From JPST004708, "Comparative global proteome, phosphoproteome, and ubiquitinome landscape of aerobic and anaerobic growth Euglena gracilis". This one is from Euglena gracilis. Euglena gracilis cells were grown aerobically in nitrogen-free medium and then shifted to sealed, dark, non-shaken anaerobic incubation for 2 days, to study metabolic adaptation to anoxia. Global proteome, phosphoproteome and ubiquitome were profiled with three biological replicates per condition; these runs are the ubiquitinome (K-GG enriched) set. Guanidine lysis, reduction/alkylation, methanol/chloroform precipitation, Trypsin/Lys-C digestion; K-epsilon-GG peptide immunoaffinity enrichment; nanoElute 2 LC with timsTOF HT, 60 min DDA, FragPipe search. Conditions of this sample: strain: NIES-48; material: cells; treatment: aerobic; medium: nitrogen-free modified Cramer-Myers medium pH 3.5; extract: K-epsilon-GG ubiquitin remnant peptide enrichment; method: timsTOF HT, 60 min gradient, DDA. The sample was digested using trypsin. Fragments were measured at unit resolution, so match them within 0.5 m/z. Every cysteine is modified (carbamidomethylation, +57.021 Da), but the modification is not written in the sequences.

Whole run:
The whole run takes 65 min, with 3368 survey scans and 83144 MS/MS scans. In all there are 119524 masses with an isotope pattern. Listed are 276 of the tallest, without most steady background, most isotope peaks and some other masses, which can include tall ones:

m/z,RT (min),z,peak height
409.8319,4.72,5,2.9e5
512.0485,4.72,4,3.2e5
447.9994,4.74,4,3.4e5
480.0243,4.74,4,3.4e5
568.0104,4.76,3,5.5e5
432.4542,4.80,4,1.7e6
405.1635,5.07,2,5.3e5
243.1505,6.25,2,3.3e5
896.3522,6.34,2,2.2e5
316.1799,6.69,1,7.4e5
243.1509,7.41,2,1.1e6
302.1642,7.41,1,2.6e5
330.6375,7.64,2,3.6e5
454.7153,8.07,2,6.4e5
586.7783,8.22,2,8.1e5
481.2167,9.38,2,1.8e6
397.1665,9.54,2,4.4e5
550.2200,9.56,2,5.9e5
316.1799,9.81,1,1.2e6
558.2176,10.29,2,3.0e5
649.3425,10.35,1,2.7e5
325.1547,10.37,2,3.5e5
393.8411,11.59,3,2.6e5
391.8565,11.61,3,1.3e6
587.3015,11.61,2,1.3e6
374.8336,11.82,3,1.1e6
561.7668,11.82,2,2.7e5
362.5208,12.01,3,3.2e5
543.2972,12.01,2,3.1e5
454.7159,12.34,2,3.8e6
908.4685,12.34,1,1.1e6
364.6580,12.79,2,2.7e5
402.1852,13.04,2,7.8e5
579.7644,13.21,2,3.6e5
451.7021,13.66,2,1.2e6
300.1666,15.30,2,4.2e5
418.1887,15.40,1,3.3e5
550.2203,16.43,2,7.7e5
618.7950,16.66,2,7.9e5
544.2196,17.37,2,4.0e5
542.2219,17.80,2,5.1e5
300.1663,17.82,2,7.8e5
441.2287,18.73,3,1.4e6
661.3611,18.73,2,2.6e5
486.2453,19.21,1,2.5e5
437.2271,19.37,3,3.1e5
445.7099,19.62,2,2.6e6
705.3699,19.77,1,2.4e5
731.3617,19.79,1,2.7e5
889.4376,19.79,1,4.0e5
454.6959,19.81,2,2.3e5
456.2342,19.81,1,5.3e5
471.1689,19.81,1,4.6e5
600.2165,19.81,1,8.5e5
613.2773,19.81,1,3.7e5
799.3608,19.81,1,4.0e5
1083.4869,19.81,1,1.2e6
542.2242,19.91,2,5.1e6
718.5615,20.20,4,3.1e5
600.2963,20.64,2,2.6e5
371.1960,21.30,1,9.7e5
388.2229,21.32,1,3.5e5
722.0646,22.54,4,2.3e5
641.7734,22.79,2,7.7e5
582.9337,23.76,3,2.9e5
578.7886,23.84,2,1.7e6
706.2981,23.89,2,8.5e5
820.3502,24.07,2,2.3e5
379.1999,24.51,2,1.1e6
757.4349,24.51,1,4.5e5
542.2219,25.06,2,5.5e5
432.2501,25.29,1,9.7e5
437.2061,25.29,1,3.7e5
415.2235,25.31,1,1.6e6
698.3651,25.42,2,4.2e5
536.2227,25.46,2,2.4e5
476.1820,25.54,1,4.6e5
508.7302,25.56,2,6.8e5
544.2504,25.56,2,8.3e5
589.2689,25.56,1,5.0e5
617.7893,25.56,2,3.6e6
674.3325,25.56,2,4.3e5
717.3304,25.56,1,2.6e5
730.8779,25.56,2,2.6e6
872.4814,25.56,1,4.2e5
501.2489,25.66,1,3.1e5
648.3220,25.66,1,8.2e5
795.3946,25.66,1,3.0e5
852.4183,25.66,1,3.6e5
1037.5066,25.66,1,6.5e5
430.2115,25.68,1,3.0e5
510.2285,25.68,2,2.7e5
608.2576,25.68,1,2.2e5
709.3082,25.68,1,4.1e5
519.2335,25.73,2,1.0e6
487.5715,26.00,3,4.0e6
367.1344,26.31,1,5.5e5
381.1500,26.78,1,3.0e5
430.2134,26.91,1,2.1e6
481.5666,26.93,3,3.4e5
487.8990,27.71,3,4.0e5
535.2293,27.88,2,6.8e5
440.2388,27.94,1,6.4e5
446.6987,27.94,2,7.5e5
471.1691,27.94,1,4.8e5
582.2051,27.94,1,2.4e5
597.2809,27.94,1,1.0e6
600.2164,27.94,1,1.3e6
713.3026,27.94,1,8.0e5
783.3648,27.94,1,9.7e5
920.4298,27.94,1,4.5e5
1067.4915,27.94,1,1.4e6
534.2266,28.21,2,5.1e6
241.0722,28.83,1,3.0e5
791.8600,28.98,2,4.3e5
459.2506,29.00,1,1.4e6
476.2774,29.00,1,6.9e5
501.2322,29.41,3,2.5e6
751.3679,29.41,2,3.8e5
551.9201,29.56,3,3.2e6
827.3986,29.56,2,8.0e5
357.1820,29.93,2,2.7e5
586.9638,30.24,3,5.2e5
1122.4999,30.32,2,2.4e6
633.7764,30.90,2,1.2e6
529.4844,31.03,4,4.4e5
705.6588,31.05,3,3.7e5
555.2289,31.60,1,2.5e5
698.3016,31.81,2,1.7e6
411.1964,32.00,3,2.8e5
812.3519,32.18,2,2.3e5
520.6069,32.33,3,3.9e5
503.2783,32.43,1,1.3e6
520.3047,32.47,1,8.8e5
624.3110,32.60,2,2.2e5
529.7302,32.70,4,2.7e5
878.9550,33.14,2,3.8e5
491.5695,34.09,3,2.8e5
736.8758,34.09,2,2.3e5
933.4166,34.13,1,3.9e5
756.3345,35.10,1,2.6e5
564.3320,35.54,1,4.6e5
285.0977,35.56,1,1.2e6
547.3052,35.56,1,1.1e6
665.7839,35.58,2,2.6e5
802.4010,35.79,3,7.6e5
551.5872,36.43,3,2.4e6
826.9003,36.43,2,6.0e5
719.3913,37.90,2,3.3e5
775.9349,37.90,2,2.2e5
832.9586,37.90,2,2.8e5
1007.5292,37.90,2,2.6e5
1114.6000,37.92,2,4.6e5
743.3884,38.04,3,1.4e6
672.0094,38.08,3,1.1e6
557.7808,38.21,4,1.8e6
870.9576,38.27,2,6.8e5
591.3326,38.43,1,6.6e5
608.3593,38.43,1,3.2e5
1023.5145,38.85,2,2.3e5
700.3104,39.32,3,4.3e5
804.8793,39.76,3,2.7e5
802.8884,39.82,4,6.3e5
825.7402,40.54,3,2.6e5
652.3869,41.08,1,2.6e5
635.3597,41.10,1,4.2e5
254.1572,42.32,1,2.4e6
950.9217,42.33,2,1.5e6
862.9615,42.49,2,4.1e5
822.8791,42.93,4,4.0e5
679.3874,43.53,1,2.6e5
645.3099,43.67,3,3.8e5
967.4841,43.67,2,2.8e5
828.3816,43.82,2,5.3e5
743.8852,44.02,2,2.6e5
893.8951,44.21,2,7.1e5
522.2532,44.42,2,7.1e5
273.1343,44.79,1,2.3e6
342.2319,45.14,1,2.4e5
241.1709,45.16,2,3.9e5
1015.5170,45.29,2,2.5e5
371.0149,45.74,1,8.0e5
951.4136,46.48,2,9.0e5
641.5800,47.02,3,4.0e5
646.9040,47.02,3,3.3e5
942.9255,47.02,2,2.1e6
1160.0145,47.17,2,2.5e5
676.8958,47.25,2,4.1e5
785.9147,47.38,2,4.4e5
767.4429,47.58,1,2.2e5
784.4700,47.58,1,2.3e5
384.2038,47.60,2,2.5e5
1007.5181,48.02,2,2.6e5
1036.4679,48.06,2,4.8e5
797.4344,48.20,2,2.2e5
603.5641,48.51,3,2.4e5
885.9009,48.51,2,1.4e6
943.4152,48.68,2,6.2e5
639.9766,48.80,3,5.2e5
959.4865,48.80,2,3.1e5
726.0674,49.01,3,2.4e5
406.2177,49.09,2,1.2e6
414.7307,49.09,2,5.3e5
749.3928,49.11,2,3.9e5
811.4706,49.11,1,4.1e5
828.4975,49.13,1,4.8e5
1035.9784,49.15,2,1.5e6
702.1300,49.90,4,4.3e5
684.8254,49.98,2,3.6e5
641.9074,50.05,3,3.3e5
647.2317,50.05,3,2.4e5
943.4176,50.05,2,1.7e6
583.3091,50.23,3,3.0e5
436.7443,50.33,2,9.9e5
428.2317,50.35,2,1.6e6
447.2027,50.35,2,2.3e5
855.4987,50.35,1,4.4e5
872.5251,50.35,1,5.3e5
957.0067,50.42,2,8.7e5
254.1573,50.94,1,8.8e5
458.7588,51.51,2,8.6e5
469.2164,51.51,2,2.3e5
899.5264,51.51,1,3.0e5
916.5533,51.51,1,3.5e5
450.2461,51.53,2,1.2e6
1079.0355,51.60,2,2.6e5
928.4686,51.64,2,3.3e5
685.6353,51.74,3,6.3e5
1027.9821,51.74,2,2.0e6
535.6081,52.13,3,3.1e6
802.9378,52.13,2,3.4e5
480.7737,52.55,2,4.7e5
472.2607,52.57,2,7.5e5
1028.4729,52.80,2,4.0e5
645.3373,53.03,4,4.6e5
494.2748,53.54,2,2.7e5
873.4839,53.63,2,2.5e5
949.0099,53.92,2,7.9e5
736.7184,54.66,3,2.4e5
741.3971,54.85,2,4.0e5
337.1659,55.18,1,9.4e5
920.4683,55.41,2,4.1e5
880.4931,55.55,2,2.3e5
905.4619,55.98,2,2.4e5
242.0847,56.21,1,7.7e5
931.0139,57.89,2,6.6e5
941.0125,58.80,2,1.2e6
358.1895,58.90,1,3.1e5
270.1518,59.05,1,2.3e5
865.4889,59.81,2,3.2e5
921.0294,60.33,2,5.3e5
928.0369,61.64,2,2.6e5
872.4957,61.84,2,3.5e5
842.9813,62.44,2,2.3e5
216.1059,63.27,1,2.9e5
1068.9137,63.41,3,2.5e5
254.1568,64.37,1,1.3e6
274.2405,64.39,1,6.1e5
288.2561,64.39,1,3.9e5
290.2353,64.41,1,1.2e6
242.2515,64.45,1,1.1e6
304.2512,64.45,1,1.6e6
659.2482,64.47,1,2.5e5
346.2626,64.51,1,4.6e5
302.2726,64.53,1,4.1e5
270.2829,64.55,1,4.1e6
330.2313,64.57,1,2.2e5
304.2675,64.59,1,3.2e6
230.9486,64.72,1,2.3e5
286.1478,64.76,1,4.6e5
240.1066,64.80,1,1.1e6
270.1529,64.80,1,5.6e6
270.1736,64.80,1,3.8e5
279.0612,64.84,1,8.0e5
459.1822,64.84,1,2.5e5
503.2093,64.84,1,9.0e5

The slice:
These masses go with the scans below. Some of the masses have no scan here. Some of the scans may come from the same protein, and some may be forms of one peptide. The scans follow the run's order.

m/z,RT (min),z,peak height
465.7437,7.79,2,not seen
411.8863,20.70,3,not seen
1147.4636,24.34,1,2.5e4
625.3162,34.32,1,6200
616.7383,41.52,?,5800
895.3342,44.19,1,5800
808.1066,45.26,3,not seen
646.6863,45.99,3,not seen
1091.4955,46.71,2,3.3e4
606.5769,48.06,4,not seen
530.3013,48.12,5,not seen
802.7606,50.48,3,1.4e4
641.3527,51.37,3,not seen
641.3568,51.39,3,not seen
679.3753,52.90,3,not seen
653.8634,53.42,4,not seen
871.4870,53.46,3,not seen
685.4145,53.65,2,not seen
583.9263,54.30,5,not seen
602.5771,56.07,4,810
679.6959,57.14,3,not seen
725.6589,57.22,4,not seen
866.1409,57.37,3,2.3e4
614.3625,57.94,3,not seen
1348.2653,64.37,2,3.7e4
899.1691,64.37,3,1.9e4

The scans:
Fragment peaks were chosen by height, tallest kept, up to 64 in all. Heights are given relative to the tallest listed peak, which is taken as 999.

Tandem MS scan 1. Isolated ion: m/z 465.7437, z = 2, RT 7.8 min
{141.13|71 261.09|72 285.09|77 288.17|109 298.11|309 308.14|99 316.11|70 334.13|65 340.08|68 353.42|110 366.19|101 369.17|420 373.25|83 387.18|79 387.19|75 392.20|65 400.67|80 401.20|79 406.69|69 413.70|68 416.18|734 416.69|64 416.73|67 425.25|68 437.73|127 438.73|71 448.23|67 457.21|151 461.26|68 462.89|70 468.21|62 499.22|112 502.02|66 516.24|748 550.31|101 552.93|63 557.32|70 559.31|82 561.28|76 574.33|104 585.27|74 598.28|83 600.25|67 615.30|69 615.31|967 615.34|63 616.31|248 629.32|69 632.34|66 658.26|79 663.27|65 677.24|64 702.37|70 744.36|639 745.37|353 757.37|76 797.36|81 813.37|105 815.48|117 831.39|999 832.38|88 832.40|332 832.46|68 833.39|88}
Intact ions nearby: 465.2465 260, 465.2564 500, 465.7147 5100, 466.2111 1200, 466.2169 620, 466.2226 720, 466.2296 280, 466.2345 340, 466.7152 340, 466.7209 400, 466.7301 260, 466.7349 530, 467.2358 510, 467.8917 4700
Marked peaks:
- y3 +HGR, 369.17
- y4 +F, 516.24
- y5 +V, 615.31
- y5(2+), 308.14
- y6 +E, 744.36
- y7 +S, 831.39
- y7(2+), 416.18
- b3 +VSE, 316.11
- y4-NH3, 499.22
- y5-NH3, 598.28
- y7-H2O, 813.37
- b3-H2O, 298.11
- a3, 288.17
- a4, 387.18
- y6 13C, 745.37
- y7 13C, 832.38
Putative peptide: VSEVFHGR
Conf.: high

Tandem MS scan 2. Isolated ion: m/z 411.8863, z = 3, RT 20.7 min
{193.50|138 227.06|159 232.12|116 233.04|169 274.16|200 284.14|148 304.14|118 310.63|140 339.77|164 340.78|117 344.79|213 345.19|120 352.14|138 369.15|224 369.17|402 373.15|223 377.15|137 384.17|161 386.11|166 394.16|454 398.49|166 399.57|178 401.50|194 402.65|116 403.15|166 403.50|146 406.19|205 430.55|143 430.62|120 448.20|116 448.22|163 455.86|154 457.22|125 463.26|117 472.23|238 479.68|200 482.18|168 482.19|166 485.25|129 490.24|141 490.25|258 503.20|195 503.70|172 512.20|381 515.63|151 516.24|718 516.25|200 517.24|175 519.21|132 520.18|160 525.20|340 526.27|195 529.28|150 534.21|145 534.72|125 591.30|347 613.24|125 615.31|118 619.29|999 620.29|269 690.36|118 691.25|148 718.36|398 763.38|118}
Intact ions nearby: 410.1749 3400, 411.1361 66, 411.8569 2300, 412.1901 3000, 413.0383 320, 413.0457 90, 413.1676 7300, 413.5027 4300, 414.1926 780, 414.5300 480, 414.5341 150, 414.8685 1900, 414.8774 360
Against scan 1, this peptide measures about 303.16 Da heavier. The peaks in common include scan 1's y3, y4 and y5. Moved by the same mass: scan 1's b3 to 619.29 (b5 here).
Marked peaks:
- y2 +GR, 232.12
- y3 +H, 369.17
- y4 +F, 516.24
- y5 +V, 615.31
- b2 +FR, 304.14
- b3 +V, 403.15
- b4 +S, 490.25
- b5 +E, 619.29
- b6 +V, 718.36
- y3-NH3, 352.14
- b4-H2O, 472.23
- b5 13C, 620.29
Putative peptide: FRVSEVFHGR
Conf.: high

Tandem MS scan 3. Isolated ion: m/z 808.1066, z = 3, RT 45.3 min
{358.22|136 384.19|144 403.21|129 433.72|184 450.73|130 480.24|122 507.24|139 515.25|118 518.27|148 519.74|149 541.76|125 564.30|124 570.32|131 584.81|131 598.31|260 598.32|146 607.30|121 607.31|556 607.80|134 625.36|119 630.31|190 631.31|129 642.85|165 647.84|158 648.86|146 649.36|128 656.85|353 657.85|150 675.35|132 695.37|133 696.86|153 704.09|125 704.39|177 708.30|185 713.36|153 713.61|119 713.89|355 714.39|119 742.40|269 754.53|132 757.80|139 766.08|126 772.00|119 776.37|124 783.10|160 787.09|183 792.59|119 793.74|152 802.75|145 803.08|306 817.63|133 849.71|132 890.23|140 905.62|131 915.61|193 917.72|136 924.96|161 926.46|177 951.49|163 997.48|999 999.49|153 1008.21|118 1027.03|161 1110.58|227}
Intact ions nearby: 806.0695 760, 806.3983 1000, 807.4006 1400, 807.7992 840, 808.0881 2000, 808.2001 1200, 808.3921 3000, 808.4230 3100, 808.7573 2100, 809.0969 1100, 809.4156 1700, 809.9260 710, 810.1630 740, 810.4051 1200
Marked peaks:
- y5, 630.31
- y8 +GFY, 997.48
- y9 +L, 1110.58
- b9(2+), 515.25
- b11(2+) +IA, 607.31
- b12(2+) +V, 656.85
- b13(2+) +L, 713.89
Putative peptide: ELKNGRLAM(+15.99)IAVLGFYFQHAK
Conf.: fairly high

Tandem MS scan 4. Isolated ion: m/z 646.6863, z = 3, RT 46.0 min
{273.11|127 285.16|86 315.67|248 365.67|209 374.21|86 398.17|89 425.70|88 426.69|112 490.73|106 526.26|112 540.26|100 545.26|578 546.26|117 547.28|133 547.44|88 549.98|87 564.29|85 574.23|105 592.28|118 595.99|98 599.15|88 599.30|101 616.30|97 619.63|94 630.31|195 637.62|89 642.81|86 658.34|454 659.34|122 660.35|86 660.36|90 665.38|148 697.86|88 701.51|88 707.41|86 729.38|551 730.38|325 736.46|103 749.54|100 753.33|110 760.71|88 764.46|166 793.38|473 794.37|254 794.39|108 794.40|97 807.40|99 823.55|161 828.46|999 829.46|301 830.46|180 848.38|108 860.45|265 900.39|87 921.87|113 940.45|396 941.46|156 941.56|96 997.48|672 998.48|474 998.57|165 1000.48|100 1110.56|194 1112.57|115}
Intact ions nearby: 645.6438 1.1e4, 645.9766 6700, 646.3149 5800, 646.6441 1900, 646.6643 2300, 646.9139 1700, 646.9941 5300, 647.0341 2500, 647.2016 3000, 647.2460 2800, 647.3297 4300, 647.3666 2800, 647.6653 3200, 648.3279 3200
Compared with scan 3, this peptide measures about 484.26 Da lighter. The peaks in common include that scan's y5, y8 and y9. Moved by the same mass, divided by the ion's charge: scan 3's b9(2+) to 273.11 (b5(2+) here).
Marked peaks:
- y5, 630.31
- y5(2+), 315.67
- y6 +Y, 793.38
- y7 +F, 940.45
- y8 +G, 997.48
- y9 +L, 1110.56
- y12(2+) +IAV, 697.86
- b4, 398.17
- b5 +M(+15.99), 545.26
- b5(2+), 273.11
- b6 +I, 658.34
- b7 +A, 729.38
- b8 +V, 828.46
- b5 13C, 546.26
- b6 13C, 659.34
- b7 13C, 730.38
- y6 13C, 794.37
- b8 13C, 829.46
- y8 13C, 998.48
Putative peptide: GRLAM(+15.99)IAVLGFYFQHAK
Conf.: high

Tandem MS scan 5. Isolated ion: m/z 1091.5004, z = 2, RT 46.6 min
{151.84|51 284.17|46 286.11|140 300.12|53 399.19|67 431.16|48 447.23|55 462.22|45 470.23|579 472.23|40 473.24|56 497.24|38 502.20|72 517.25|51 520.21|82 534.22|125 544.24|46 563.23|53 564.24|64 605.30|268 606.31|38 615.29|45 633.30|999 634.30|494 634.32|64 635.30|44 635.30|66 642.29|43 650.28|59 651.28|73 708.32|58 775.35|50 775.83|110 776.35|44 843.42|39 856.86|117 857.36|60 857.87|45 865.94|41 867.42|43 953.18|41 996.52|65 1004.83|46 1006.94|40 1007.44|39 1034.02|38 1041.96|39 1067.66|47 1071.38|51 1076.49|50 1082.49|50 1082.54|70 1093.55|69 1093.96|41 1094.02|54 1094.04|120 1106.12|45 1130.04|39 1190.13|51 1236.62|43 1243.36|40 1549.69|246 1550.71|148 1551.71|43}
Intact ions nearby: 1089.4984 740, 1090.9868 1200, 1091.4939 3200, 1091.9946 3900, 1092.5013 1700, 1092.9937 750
Marked peaks:
- y5, 563.23
- y6 +S, 650.28
- y14, 1549.69
- y14(2+), 775.83
- y15(2+) +Y, 856.86
- y19(2+), 1041.96
- b3 +VAD, 286.11
- b4 +I, 399.19
- b5 +A, 470.23
- b6 +Y, 633.30
- b6-H2O, 615.29
- a6 or y10(2+), 605.30
- precursor-H2O(2+), 1082.54
- b6 13C, 634.30
- y14 13C, 1550.71
Putative peptide: VADIAYPGADPFEWSSEEAK
Conf.: fairly high

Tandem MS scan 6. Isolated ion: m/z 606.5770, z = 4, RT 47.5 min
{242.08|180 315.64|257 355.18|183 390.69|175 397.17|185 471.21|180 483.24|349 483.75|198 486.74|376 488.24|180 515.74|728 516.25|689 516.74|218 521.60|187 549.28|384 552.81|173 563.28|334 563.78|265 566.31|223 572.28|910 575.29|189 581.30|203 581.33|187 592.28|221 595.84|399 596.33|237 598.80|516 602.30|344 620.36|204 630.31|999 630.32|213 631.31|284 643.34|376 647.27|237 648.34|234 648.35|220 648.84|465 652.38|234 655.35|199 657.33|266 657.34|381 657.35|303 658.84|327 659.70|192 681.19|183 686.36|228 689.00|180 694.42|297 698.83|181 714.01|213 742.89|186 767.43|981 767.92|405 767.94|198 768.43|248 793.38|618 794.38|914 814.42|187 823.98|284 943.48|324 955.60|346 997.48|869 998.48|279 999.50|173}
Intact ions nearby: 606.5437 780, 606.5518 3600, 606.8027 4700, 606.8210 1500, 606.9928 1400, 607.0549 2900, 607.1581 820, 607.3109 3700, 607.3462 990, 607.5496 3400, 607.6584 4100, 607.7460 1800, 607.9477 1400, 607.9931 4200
Compared with scan 3, the neutral mass is about 0.98 Da heavier. Shared peaks include that scan's b9(2+), b12(2+), b13(2+), y5 and y8.
Marked peaks:
- y3 +HAK, 355.18
- y4 +Q, 483.24
- y4(2+), 242.08
- y5 +F, 630.31
- y5(2+), 315.64
- y6 +Y, 793.38
- y6(2+), 397.17
- y8 +GF, 997.48
- b9(2+), 515.74
- b10(2+) +I, 572.28
- b12(2+) +AV, 657.34
- b13(2+) +L, 714.01
- b14(2+) +G, 742.89
- b16(3+) or b11-H2O(2+), 598.80
- precursor-H2O(4+), 602.30
- y8 13C, 998.48
Putative peptide: ELKN(+0.98)GRLAM(+15.99)IAVLGFYFQHAK
Conf.: fairly high

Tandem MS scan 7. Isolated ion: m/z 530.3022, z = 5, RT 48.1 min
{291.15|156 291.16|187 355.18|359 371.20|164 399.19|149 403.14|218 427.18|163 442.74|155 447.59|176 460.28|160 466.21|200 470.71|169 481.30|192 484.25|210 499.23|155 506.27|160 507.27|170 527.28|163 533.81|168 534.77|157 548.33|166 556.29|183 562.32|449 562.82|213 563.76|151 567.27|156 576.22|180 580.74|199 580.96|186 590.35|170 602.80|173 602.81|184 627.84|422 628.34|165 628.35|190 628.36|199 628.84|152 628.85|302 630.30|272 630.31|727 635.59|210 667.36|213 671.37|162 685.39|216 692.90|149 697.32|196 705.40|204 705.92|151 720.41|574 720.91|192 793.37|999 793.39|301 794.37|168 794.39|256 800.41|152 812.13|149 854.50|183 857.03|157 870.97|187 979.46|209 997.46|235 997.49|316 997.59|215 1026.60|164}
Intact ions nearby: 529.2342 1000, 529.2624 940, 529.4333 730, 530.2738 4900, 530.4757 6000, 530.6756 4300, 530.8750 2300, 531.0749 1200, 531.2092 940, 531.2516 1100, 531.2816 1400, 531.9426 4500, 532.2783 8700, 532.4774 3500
Relative to scan 3, the neutral mass is about 225.18 Da heavier. Shared peaks include that scan's y5 and y8. Shifted by that mass, divided by the ion's charge: scan 3's b9(2+) to 627.84 (b11(2+) here).
Marked peaks:
- y3 +HAK, 355.18
- y5 +FQ, 630.31
- y6 +Y, 793.37
- y8 +GF, 997.49
- y8(2+), 499.23
- y12(2+), 697.32
- b3 +LKE, 371.20
- b4 +L, 484.25
- b10(2+), 562.32
- b11(2+) +M, 627.84
- b13(2+) +IA, 720.41
- b16(2+) +VLG, 854.50
- y8-H2O, 979.46
- y4-NH3 or b4-H2O, 466.21
Putative peptide: LKELKNGRLAMIAVLGFYFQHAK
Conf.: high

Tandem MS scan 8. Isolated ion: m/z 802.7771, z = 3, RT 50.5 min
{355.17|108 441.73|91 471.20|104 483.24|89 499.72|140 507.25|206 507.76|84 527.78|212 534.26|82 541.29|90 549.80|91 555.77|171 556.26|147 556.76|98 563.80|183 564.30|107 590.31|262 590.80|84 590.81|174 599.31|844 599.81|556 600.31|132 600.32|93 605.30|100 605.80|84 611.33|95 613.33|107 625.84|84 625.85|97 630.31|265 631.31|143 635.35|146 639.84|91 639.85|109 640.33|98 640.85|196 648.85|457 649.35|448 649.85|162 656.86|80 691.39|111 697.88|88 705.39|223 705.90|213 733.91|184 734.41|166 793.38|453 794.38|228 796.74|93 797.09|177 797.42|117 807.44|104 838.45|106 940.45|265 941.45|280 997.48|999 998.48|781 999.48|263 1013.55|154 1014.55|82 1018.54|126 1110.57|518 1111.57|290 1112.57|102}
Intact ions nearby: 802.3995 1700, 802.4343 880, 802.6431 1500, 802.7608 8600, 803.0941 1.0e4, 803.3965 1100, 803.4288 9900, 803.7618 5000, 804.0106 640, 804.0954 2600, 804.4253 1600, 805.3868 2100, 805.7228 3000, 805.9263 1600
Compared with scan 3, this peptide measures about 15.99 Da lighter. Recurring here: that scan's y5, y8 and y9. Shifted by that mass, divided by the ion's charge: scan 3's b9(2+) to 507.25, b11(2+) to 599.31, b12(2+) to 648.85.
Marked peaks:
- y3 +HAK, 355.17
- y4 +Q, 483.24
- y5 +F, 630.31
- y6 +Y, 793.38
- y7 +F, 940.45
- y8 +G, 997.48
- y9 +L, 1110.57
- y10(2+) +V, 605.30
- y11(2+) +A, 640.85
- y12(2+) +I, 697.88
- y18(2+), 1018.54
- b8(2+), 441.73
- b9 +M, 1013.55
- b9(2+), 507.25
- b10(2+) +I, 563.80
- b11(2+) +A, 599.31
- b12(2+) +V, 648.85
- b13(2+) +L, 705.39
- b14(2+) +G, 733.91
- b15(2+) +F, 807.44
- y5-NH3, 613.33
- precursor-H2O(3+), 797.09
- y5 13C, 631.31
- y6 13C, 794.38
- y8 13C, 998.48
- b9 13C, 1014.55
- y9 13C, 1111.57
Putative peptide: ELKNGRLAMIAVLGFYFQHAK
Conf.: high

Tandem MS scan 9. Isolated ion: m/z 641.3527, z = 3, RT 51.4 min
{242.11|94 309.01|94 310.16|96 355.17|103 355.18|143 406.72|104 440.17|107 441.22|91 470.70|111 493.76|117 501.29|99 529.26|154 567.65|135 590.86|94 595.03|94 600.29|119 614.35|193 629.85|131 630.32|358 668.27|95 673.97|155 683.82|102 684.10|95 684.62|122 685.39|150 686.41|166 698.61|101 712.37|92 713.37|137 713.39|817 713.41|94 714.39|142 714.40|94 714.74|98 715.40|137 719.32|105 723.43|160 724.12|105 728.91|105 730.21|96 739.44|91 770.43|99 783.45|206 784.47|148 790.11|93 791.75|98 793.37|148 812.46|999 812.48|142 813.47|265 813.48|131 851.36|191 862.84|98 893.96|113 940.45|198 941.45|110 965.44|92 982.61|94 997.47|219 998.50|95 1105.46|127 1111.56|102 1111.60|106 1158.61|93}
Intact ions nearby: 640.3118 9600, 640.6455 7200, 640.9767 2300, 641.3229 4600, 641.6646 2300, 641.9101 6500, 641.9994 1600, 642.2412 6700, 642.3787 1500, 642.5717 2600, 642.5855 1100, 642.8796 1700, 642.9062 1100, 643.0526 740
Against scan 4, the neutral mass is about 16.00 Da lighter. Recurring here: that scan's y5, y6, y7 and y8. Shifted by that mass: scan 4's b5 to 529.26, b7 to 713.39, b8 to 812.46.
Marked peaks:
- y3 +HAK, 355.18
- y4(2+) +Q, 242.11
- y5 +F, 630.32
- y6 +Y, 793.37
- y7 +F, 940.45
- y7(2+), 470.70
- y8 +G, 997.47
- b5, 529.26
- b7 +IA, 713.39
- b8 +V, 812.46
- b8(2+), 406.72
- b10 +LG, 982.61
- b3-NH3, 310.16
- b11-H2O, 1111.60
- a5, 501.29
- a6, 614.35
- a7, 685.39
- y7 13C, 941.45
- y8 13C, 998.50
Putative peptide: GRLAMIAVLGFYFQHAK
Conf.: high

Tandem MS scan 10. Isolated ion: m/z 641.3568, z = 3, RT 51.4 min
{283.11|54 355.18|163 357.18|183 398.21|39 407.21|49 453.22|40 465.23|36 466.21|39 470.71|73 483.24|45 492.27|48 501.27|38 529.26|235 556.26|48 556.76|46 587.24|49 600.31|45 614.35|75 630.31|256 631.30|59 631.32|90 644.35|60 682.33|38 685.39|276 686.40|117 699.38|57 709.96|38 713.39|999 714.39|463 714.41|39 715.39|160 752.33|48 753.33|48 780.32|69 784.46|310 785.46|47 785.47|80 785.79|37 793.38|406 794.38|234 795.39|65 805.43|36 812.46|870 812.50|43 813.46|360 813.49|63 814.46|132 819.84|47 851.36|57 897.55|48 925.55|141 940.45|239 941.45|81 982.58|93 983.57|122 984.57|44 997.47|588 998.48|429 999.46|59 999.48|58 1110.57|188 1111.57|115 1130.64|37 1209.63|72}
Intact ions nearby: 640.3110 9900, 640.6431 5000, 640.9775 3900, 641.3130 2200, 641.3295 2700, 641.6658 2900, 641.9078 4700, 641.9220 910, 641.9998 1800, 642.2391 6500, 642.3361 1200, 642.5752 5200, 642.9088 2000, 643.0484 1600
The same precursor as scan 9 and at about the same time. Recurring here: scan 9's b8, b10, y3, y5, y6, y7, y7(2+) and y8.
Marked peaks:
- y3 +HAK, 355.18
- y4 +Q, 483.24
- y5 +F, 630.31
- y6 +Y, 793.38
- y7 +F, 940.45
- y7(2+), 470.71
- y8 +G, 997.47
- y9 +L, 1110.57
- y10 +V, 1209.63
- b4, 398.21
- b5 +M, 529.26
- b7 +IA, 713.39
- b7(2+), 357.18
- b8 +V, 812.46
- b9 +L, 925.55
- b10 +G, 982.58
- b14(2+), 784.46
- y4-NH3, 466.21
- a5, 501.27
- a6, 614.35
- a7, 685.39
- y5 13C, 631.30
- b7 13C, 714.39
- y6 13C, 794.38
- y7 13C, 941.45
- y8 13C, 998.48
- y9 13C, 1111.57
Putative peptide: GRLAMIAVLGFYFQHAK
Conf.: high

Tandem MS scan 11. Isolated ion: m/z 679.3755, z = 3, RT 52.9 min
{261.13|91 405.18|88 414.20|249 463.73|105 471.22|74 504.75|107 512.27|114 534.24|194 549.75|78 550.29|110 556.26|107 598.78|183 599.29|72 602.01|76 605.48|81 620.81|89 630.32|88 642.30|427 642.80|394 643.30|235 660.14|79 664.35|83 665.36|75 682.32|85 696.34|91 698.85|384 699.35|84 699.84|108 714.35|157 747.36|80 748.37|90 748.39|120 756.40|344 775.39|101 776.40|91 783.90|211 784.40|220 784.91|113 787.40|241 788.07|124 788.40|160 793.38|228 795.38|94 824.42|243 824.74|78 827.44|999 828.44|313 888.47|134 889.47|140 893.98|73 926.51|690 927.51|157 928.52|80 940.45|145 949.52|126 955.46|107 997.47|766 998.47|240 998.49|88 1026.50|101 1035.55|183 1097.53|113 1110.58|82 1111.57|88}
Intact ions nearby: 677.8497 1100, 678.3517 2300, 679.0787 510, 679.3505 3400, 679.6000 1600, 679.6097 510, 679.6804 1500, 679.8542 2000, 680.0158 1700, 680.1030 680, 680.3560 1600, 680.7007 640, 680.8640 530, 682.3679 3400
Compared with scan 10, this peptide measures about 114.06 Da heavier. The peaks in common include scan 10's y5, y6, y7, y8 and y9. Moved by the same mass, divided by the ion's charge: that scan's b4 to 512.27 (b5 here), b7 to 827.44 (b8 here), b7(2+) to 414.20 (b8(2+) here), b8 to 926.51 (b9 here).
Marked peaks:
- y5, 630.32
- y6 +Y, 793.38
- y7 +F, 940.45
- y7(2+), 471.22
- y8 +G, 997.47
- y9 +L, 1110.58
- y9(2+), 556.26
- y10(2+) +V, 605.48
- b5, 512.27
- b7 +MI, 756.40
- b8 +A, 827.44
- b8(2+), 414.20
- b9 +V, 926.51
- b9(2+), 463.73
- y6-H2O, 775.39
- b8 13C, 828.44
- b9 13C, 927.51
- y8 13C, 998.47
Putative peptide: NGRLAMIAVLGFYFQHAK
Conf.: fairly high

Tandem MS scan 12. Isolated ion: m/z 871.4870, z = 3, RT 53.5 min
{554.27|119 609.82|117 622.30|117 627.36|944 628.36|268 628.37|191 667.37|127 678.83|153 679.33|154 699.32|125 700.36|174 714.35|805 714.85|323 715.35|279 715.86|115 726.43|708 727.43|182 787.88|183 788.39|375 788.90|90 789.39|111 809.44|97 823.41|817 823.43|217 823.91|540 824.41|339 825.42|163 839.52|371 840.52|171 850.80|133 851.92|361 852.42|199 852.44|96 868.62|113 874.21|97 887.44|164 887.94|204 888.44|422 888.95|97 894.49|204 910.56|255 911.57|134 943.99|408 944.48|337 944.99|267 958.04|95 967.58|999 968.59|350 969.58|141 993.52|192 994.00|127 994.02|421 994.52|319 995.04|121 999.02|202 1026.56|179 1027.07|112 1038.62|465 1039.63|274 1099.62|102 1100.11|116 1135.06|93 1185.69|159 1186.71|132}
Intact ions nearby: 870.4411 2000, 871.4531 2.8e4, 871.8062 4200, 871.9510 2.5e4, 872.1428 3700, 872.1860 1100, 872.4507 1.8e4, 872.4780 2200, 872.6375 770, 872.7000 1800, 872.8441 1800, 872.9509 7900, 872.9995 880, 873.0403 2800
Marked peaks:
- y5, 627.36
- y6 +V, 726.43
- y7 +L, 839.52
- y8 +A, 910.56
- y9 +G, 967.58
- y10 +A, 1038.62
- y11 +F, 1185.69
- y18(2+), 958.04
- y19(2+) +H, 1026.56
- y20(2+) +F, 1100.11
- b6, 699.32
- b11(2+), 622.30
- b12(2+) +L, 678.83
- b13(2+) +A, 714.35
- b14(2+) +F, 788.39
- b15(2+) +A, 823.41
- b16(2+) +G, 851.92
- b17(2+) +A, 887.94
- b18(2+) +L, 943.99
- b19(2+) +V, 994.02
- b8-H2O, 894.49
- y5 13C, 628.36
- y6 13C, 727.43
- y7 13C, 840.52
- y8 13C, 911.57
- y9 13C, 968.59
- y10 13C, 1039.63
- y11 13C, 1186.71
Putative peptide: VSEVFHGRLAM(+15.99)LAFAGALVPELLR
Conf.: high

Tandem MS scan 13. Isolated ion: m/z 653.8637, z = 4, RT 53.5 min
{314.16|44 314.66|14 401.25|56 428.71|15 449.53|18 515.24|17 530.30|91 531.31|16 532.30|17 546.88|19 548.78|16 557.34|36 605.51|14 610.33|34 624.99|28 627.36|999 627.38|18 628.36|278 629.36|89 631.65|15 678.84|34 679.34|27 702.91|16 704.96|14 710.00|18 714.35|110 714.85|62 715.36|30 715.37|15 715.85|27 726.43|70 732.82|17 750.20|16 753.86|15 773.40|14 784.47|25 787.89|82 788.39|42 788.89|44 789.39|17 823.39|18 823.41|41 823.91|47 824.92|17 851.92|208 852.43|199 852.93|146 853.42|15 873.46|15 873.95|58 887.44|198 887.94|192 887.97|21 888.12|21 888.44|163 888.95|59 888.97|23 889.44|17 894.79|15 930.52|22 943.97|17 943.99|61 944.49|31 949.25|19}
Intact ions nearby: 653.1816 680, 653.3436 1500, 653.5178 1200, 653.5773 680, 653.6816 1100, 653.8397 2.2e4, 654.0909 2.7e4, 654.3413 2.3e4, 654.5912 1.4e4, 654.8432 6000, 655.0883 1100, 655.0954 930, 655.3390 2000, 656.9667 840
Same neutral mass as scan 12, in a different charge state and at about the same time. Shared peaks include that scan's b13(2+), b15(2+), b16(2+), b18(2+), y5 and y6.
Marked peaks:
- y3 +LLR, 401.25
- y4 +E, 530.30
- y5 +P, 627.36
- y5(2+), 314.16
- y6 +V, 726.43
- b13(2+), 714.35
- b14(2+) +F, 787.89
- b15(2+) +A, 823.41
- b16(2+) +G, 851.92
- b17(2+) +A, 887.44
- b18(2+) +L, 943.99
- y5-NH3, 610.33
- y4 13C, 531.31
Putative peptide: VSEVFHGRLAM(+15.99)LAFAGALVPELLR
Conf.: fairly high

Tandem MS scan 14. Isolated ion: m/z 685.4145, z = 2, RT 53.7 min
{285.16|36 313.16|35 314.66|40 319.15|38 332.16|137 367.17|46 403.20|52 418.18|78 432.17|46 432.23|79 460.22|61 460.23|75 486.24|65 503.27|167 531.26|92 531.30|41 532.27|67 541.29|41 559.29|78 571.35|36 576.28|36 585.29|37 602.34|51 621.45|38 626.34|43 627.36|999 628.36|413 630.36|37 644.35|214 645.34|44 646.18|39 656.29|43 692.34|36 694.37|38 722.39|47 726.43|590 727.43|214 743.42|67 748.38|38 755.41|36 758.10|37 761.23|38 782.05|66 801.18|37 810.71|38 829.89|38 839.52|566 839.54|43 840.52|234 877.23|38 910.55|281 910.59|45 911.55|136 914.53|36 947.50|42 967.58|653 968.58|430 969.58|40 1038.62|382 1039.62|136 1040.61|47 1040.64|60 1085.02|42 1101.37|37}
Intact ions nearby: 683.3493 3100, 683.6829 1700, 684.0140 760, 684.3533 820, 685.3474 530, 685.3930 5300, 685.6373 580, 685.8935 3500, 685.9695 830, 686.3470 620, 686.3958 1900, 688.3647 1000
Compared with scan 12, this peptide measures about 1242.62 Da lighter. Shared peaks include scan 12's y5, y6, y7, y8, y9 and y10.
Marked peaks:
- y5, 627.36
- y6 +V, 726.43
- y7 +L, 839.52
- y8 +A, 910.55
- y9 +G, 967.58
- y10 +A, 1038.62
- b3 +LAF, 332.16
- b4 +A, 403.20
- b5 +G, 460.23
- b6 +A, 531.26
- b7 +L, 644.35
- b8 +V, 743.42
- b9 +P, 840.52
- b7-H2O, 626.34
- a5, 432.23
- a6, 503.27
- y5 13C, 628.36
- b7 13C, 645.34
- y6 13C, 727.43
- y9 13C, 968.58
- y10 13C, 1039.62
Putative peptide: LAFAGALVPELLR
Conf.: high

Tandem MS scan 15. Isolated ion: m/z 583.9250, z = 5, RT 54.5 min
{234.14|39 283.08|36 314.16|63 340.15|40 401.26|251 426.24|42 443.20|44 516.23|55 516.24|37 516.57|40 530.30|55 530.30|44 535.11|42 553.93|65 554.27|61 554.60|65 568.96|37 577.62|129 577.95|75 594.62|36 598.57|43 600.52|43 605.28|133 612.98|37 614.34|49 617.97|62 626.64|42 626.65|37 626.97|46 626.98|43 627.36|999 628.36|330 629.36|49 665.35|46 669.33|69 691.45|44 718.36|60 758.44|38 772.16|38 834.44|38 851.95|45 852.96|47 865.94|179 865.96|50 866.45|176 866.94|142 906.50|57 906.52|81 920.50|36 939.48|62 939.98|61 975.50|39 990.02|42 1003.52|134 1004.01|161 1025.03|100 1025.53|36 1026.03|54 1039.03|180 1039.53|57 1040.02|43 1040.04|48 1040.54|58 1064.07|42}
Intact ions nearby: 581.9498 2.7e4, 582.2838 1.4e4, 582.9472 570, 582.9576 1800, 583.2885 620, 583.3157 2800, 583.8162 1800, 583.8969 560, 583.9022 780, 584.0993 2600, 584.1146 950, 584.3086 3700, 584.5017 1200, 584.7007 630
Relative to scan 12, this peptide measures about 303.15 Da heavier. Recurring here: that scan's y5. Shifted by that mass, divided by the ion's charge: that scan's b13(2+) to 865.94 (b15(2+) here), b14(2+) to 939.48 (b16(2+) here), b17(2+) to 1039.03 (b19(2+) here).
Marked peaks:
- y3 +LLR, 401.26
- y4 +E, 530.30
- y5 +P, 627.36
- b6, 718.36
- b15(2+), 865.94
- b15(3+), 577.62
- b16(2+) +F, 939.48
- b18(2+) +AG, 1004.01
- b19(2+) +A, 1039.03
- y5 13C, 628.36
Putative peptide: FRVSEVFHGRLAM(+15.99)LAFAGALVPELLR
Conf.: high

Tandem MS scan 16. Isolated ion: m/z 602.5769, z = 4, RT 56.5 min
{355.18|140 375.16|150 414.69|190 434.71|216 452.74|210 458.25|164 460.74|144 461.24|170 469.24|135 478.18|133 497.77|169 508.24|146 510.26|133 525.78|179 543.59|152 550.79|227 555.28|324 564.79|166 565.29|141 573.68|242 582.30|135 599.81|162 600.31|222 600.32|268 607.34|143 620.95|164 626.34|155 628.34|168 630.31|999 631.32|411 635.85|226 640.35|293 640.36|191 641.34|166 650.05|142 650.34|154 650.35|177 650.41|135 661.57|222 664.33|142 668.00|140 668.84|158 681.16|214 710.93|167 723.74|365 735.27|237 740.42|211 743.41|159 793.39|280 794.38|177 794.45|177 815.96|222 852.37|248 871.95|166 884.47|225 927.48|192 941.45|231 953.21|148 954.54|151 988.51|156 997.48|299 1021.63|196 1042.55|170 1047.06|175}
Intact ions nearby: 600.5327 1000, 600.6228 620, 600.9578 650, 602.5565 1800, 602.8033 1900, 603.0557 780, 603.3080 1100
Marked peaks:
- y3 +HAK, 355.18
- y5 +FQ, 630.31
- y6 +Y, 793.39
- y8 +GF, 997.48
- b11(2+), 599.81
- b4-NH3, 469.24
- b10-H2O(2+), 555.28
- y5 13C, 631.32
- y6 13C, 794.38
Putative peptide: ELKN(+0.98)GRLAMIAVLGFYFQHAK
Conf.: very low

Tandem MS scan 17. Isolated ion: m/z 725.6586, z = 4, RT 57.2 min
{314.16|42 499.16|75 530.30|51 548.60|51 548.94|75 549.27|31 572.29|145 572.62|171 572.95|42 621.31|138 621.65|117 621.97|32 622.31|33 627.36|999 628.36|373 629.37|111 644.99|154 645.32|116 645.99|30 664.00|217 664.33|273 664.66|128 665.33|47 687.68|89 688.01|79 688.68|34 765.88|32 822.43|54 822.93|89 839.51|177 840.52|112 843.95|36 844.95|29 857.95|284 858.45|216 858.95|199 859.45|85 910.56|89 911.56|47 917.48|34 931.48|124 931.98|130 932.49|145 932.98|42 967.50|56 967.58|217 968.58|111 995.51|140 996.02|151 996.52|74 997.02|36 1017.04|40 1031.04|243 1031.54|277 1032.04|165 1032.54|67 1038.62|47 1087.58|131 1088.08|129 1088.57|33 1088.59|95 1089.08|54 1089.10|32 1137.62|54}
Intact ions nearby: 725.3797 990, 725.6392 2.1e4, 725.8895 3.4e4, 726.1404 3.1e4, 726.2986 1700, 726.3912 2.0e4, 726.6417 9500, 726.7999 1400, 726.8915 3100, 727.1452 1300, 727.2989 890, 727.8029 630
Relative to scan 15, the neutral mass is about 15.98 Da lighter. Recurring here: scan 15's y5. Shifted by that mass, divided by the ion's charge: that scan's b15(2+) to 857.95, b15(3+) to 572.62, b16(2+) to 931.98, b18(2+) to 996.02, b19(2+) to 1031.04.
Marked peaks:
- y5, 627.36
- y5(2+), 314.16
- y7 +LV, 839.51
- y8 +A, 910.56
- y9 +G, 967.58
- y10 +A, 1038.62
- b13(2+), 765.88
- b14(2+) +L, 822.93
- b15(2+) +A, 857.95
- b15(3+), 572.62
- b16(2+) +F, 931.98
- b16(3+), 621.65
- b17(3+) +A, 645.32
- b18(2+) +G, 996.02
- b19(2+) +A, 1031.04
- b20(2+) +L, 1087.58
- y5 13C, 628.36
- y7 13C, 840.52
- y8 13C, 911.56
- y9 13C, 968.58
Putative peptide: FRVSEVFHGRLAMLAFAGALVPELLR
Conf.: fairly high

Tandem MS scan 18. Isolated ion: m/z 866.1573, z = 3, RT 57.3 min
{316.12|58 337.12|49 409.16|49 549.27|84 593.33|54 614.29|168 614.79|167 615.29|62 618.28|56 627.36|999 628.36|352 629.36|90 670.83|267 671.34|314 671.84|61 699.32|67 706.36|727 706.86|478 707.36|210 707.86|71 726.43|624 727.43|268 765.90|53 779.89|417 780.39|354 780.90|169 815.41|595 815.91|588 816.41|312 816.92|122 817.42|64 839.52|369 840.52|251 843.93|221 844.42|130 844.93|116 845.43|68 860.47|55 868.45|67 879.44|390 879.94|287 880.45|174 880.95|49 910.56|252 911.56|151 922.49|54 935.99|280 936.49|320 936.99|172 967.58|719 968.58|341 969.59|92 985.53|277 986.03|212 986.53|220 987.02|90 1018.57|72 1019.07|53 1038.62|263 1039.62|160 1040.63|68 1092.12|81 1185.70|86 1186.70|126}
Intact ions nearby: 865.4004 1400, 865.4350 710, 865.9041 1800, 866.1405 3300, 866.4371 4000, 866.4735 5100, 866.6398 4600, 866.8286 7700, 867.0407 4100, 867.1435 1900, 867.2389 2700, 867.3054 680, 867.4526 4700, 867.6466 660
Against scan 13, this peptide measures about 15.98 Da lighter. Shared peaks include scan 13's y5 and y6. Moved by the same mass, divided by the ion's charge: that scan's b13(2+) to 706.36, b14(2+) to 779.89, b15(2+) to 815.41, b16(2+) to 843.93, b17(2+) to 879.44.
Marked peaks:
- y5, 627.36
- y6 +V, 726.43
- y7 +L, 839.52
- y8 +A, 910.56
- y9 +G, 967.58
- y10 +A, 1038.62
- y11 +F, 1185.70
- y11(2+), 593.33
- y19(2+), 1018.57
- y20(2+) +F, 1092.12
- b3 +VSE, 316.12
- b6 +VFH, 699.32
- b10(2+), 549.27
- b11(2+) +M, 614.29
- b12(2+) +L, 670.83
- b13(2+) +A, 706.36
- b14(2+) +F, 779.89
- b15(2+) +A, 815.41
- b16(2+) +G, 843.93
- b17(2+) +A, 879.44
- b18(2+) +L, 936.49
- b19(2+) +V, 985.53
- precursor-H2O(3+), 860.47
- y5 13C, 628.36
- y6 13C, 727.43
- y7 13C, 840.52
- y8 13C, 911.56
- y9 13C, 968.58
- y10 13C, 1039.62
Putative peptide: VSEVFHGRLAMLAFAGALVPELLR
Conf.: high

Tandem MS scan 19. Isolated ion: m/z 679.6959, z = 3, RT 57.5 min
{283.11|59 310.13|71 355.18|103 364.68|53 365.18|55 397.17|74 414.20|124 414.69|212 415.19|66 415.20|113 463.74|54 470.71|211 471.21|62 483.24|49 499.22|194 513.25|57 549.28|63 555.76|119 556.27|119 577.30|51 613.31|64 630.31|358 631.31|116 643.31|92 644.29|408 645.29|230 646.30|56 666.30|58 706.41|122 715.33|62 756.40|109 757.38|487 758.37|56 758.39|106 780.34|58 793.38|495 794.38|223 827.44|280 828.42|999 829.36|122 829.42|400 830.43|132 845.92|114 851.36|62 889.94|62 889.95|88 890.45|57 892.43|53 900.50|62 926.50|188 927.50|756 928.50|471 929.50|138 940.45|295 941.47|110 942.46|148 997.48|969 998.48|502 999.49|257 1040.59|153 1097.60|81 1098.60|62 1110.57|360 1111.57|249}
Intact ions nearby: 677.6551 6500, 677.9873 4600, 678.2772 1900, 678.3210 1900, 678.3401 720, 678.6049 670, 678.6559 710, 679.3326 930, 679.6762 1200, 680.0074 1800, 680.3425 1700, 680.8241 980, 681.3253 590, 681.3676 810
Compared with scan 11, this peptide measures about 0.96 Da heavier. Recurring here: that scan's b8(2+), y5, y6, y7, y8, y9 and y9(2+).
Marked peaks:
- y3 +HAK, 355.18
- y4 +Q, 483.24
- y5 +F, 630.31
- y6 +Y, 793.38
- y6(2+), 397.17
- y7 +F, 940.45
- y7(2+), 470.71
- y8 +G, 997.48
- y8(2+), 499.22
- y9 +L, 1110.57
- y9(2+), 556.27
- b5, 513.25
- b6 +M, 644.29
- b7 +I, 757.38
- b8 +A, 828.42
- b8(2+), 414.69
- b9 +V, 927.50
- b10 +L, 1040.59
- b11 +G, 1097.60
- b11(2+), 549.28
- y5-NH3, 613.31
- a4, 414.20
- y5 13C, 631.31
- b7 13C, 758.37
- y6 13C, 794.38
- b8 13C, 829.36
- b9 13C, 928.50
- y7 13C, 941.47
- y8 13C, 998.48
- b11 13C, 1098.60
- y9 13C, 1111.57
Putative peptide: N(+0.98)GRLAMIAVLGFYFQHAK
Conf.: fairly high

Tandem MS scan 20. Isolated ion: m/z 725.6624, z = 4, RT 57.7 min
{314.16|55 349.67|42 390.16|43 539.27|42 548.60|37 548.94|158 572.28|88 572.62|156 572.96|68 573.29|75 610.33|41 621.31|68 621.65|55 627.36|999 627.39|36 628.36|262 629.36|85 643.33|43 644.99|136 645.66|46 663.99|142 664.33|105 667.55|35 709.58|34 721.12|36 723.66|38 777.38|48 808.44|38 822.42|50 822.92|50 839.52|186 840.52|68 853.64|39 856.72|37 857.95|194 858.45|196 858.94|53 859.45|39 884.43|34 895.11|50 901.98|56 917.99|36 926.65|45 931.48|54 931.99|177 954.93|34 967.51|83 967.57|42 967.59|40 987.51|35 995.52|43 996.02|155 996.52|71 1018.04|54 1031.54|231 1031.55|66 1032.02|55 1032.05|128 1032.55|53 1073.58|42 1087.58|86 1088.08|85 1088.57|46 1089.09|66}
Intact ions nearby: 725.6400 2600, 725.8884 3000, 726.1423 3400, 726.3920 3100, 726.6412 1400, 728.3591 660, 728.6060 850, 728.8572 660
Same precursor as scan 17 and at about the same time. Shared peaks include scan 17's b15(3+), b16(2+), b18(2+), b20(2+), y5, y7 and y9.
Marked peaks:
- y5, 627.36
- y7 +LV, 839.52
- y9 +GA, 967.51
- y19(2+), 1018.04
- b14(3+), 548.94
- b15(2+) +A, 858.45
- b15(3+), 572.62
- b16(2+) +F, 931.99
- b18(2+) +AG, 996.02
- b18(3+), 664.33
- b20(2+) +AL, 1087.58
- b19(2+) or a9, 1031.54
- y7 13C, 840.52
Putative peptide: FRVSEVFHGRLAMLAFAGALVPELLR
Conf.: fairly high

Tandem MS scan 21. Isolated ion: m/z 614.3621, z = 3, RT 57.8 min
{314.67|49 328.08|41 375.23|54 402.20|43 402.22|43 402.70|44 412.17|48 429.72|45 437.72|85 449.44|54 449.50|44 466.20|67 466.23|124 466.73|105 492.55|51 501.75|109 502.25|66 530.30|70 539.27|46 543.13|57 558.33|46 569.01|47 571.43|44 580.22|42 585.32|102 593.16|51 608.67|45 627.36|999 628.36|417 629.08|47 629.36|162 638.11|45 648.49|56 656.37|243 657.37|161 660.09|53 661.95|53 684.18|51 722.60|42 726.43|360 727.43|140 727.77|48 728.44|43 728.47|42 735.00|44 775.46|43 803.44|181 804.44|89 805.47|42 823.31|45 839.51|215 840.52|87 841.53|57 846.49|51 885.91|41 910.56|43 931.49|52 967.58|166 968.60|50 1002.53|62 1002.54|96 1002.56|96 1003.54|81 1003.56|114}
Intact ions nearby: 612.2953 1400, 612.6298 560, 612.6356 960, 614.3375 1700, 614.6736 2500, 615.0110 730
Against scan 14, the neutral mass is about 471.25 Da heavier. The peaks in common include that scan's y5, y6, y7, y8 and y9. Moved by the same mass: scan 14's b3 to 803.44 (b7 here), b5 to 931.49 (b9 here), b6 to 1002.56 (b10 here).
Marked peaks:
- y4, 530.30
- y5 +P, 627.36
- y6 +V, 726.43
- y7 +L, 839.51
- y8 +A, 910.56
- y9 +G, 967.58
- b5, 585.32
- b7 +AF, 803.44
- b8(2+) +A, 437.72
- b9 +G, 931.49
- b9(2+), 466.23
- b10 +A, 1002.56
- b10(2+), 501.75
- b11(2+) +L, 558.33
- b6 or b13(2+), 656.37
- y5 13C, 628.36
- y6 13C, 727.43
- b7 13C, 804.44
- y7 13C, 840.52
- y9 13C, 968.60
Putative peptide: RLAMLAFAGALVPELLR
Conf.: high

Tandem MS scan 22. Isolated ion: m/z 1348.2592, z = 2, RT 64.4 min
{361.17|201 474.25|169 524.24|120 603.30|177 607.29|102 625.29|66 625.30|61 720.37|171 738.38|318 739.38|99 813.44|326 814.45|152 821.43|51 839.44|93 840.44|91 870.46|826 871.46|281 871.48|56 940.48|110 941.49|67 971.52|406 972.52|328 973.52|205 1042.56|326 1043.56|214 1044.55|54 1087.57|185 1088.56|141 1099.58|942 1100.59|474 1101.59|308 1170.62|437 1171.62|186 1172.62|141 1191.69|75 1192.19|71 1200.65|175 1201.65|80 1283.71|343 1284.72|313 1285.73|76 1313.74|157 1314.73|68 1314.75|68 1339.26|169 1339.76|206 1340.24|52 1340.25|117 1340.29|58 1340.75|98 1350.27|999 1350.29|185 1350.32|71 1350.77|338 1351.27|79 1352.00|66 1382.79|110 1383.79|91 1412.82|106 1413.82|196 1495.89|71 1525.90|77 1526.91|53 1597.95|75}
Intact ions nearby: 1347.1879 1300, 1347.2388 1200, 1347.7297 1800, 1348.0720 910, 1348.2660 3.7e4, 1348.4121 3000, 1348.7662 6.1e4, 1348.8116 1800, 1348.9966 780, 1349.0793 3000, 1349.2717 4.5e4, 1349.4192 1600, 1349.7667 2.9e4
Marked peaks:
- y2 +WR, 361.17
- y3 +L, 474.25
- y4 +E, 603.30
- y6 +PI, 813.44
- y7 +G, 870.46
- y8 +T, 971.52
- y9 +A, 1042.56
- y10 +G, 1099.58
- y11 +A, 1170.62
- y12 +L, 1283.71
- y13 +V, 1382.79
- y14 +L, 1495.89
- y22(2+), 1191.69
- b5, 524.24
- b6 +T, 625.29
- b7 +L, 738.38
- b8 +T, 839.44
- b9 +T, 940.48
- b10 +F, 1087.57
- b11 +L, 1200.65
- b12 +L, 1313.74
- b13 +V, 1412.82
- b14 +L, 1525.90
- b6-H2O, 607.29
- b7-H2O, 720.37
- b8-H2O, 821.43
- precursor-H2O(2+), 1339.26
- b7 13C, 739.38
- y6 13C, 814.45
- y7 13C, 871.46
- b9 13C, 941.49
- y9 13C, 1043.56
- b10 13C, 1088.56
- y10 13C, 1100.59
- y11 13C, 1171.62
- b11 13C, 1201.65
- y12 13C, 1284.72
- b12 13C, 1314.73
- y13 13C, 1383.79
- b14 13C, 1526.91
Putative peptide: TPDPITLTTFLLVLAGATGPIELWR
Conf.: high

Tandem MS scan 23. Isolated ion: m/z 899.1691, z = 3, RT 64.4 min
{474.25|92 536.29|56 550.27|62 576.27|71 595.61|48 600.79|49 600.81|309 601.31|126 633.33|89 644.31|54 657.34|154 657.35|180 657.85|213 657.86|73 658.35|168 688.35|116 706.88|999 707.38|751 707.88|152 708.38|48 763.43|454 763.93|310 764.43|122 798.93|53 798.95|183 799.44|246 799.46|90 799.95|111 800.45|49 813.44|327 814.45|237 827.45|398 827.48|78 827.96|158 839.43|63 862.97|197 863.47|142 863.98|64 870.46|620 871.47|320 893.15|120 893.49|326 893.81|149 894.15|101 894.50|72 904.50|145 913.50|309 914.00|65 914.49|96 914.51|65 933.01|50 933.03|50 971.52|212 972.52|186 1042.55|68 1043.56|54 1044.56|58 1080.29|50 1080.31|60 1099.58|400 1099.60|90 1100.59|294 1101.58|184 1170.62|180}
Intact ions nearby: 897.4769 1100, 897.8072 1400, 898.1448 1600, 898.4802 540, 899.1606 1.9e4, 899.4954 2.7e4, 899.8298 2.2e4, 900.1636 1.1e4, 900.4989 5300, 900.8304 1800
The same neutral mass as scan 22, at another charge and at about the same time. Shared peaks include scan 22's b8, y3, y6, y7, y8, y9, y10 and y11.
Marked peaks:
- y3 +LWR, 474.25
- y6 +PIE, 813.44
- y7 +G, 870.46
- y8 +T, 971.52
- y9 +A, 1042.55
- y10 +G, 1099.58
- y10(2+), 550.27
- y11 +A, 1170.62
- b8, 839.43
- b12(2+), 657.85
- b13(2+) +V, 706.88
- b14(2+) +L, 763.43
- b15(2+) +A, 799.44
- b16(2+) +G, 827.45
- b17(2+) +A, 862.97
- b18(2+) +T, 913.50
- y12-H2O(2+), 633.33
- b18-H2O(2+), 904.50
- b19-H2O(2+), 933.03
- precursor-H2O(3+), 893.49
- y7 13C, 871.47
- y9 13C, 1043.56
Putative peptide: TPDPITLTTFLLVLAGATGPIELWR
Conf.: fairly high

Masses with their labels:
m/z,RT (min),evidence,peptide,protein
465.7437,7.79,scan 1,VSEVFHGR,Lhca9
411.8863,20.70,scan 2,FRVSEVFHGR,Lhca9
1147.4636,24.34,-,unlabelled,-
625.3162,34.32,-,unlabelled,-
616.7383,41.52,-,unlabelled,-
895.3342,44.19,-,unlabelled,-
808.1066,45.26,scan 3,ELKNGRLAM(+15.99)IAVLGFYFQHAK,Lhca9
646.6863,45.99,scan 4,GRLAM(+15.99)IAVLGFYFQHAK,Lhca9
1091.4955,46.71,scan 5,VADIAYPGADPFEWSSEEAK,Lhca9
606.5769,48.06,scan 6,ELKN(+0.98)GRLAM(+15.99)IAVLGFYFQHAK,Lhca9
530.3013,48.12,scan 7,LKELKNGRLAMIAVLGFYFQHAK,Lhca9
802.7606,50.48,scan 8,ELKNGRLAMIAVLGFYFQHAK,Lhca9
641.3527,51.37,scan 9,GRLAMIAVLGFYFQHAK,Lhca9
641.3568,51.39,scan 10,GRLAMIAVLGFYFQHAK,Lhca9
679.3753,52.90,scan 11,NGRLAMIAVLGFYFQHAK,Lhca9
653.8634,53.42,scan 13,VSEVFHGRLAM(+15.99)LAFAGALVPELLR,Lhca9
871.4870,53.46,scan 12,VSEVFHGRLAM(+15.99)LAFAGALVPELLR,Lhca9
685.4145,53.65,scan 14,LAFAGALVPELLR,Lhca9
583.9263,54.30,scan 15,FRVSEVFHGRLAM(+15.99)LAFAGALVPELLR,Lhca9
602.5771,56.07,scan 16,ELKN(+0.98)GRLAMIAVLGFYFQHAK (only a guess),"Lhca9, if the peptide is right"
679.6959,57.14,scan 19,N(+0.98)GRLAMIAVLGFYFQHAK,Lhca9
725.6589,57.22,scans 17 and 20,FRVSEVFHGRLAMLAFAGALVPELLR,Lhca9
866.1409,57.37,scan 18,VSEVFHGRLAMLAFAGALVPELLR,Lhca9
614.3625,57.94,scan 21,RLAMLAFAGALVPELLR,Lhca9
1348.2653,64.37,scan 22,TPDPITLTTFLLVLAGATGPIELWR,Lhca9
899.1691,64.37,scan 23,TPDPITLTTFLLVLAGATGPIELWR,Lhca9

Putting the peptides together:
- Scans 1, 2, 3, 4, 5, 6, 7, 8, 9, 10, 11, 12, 13, 14, 15, 17, 18, 19, 20, 21, 22 and 23: 12 peptides of Chloroplast light-harvesting complex I protein (Lhca9, A8HPE0, Euglena gracilis). These scans cover residues 11-36, 46-70 and 88-130 of its 556 residues. Scan 16 may belong here too.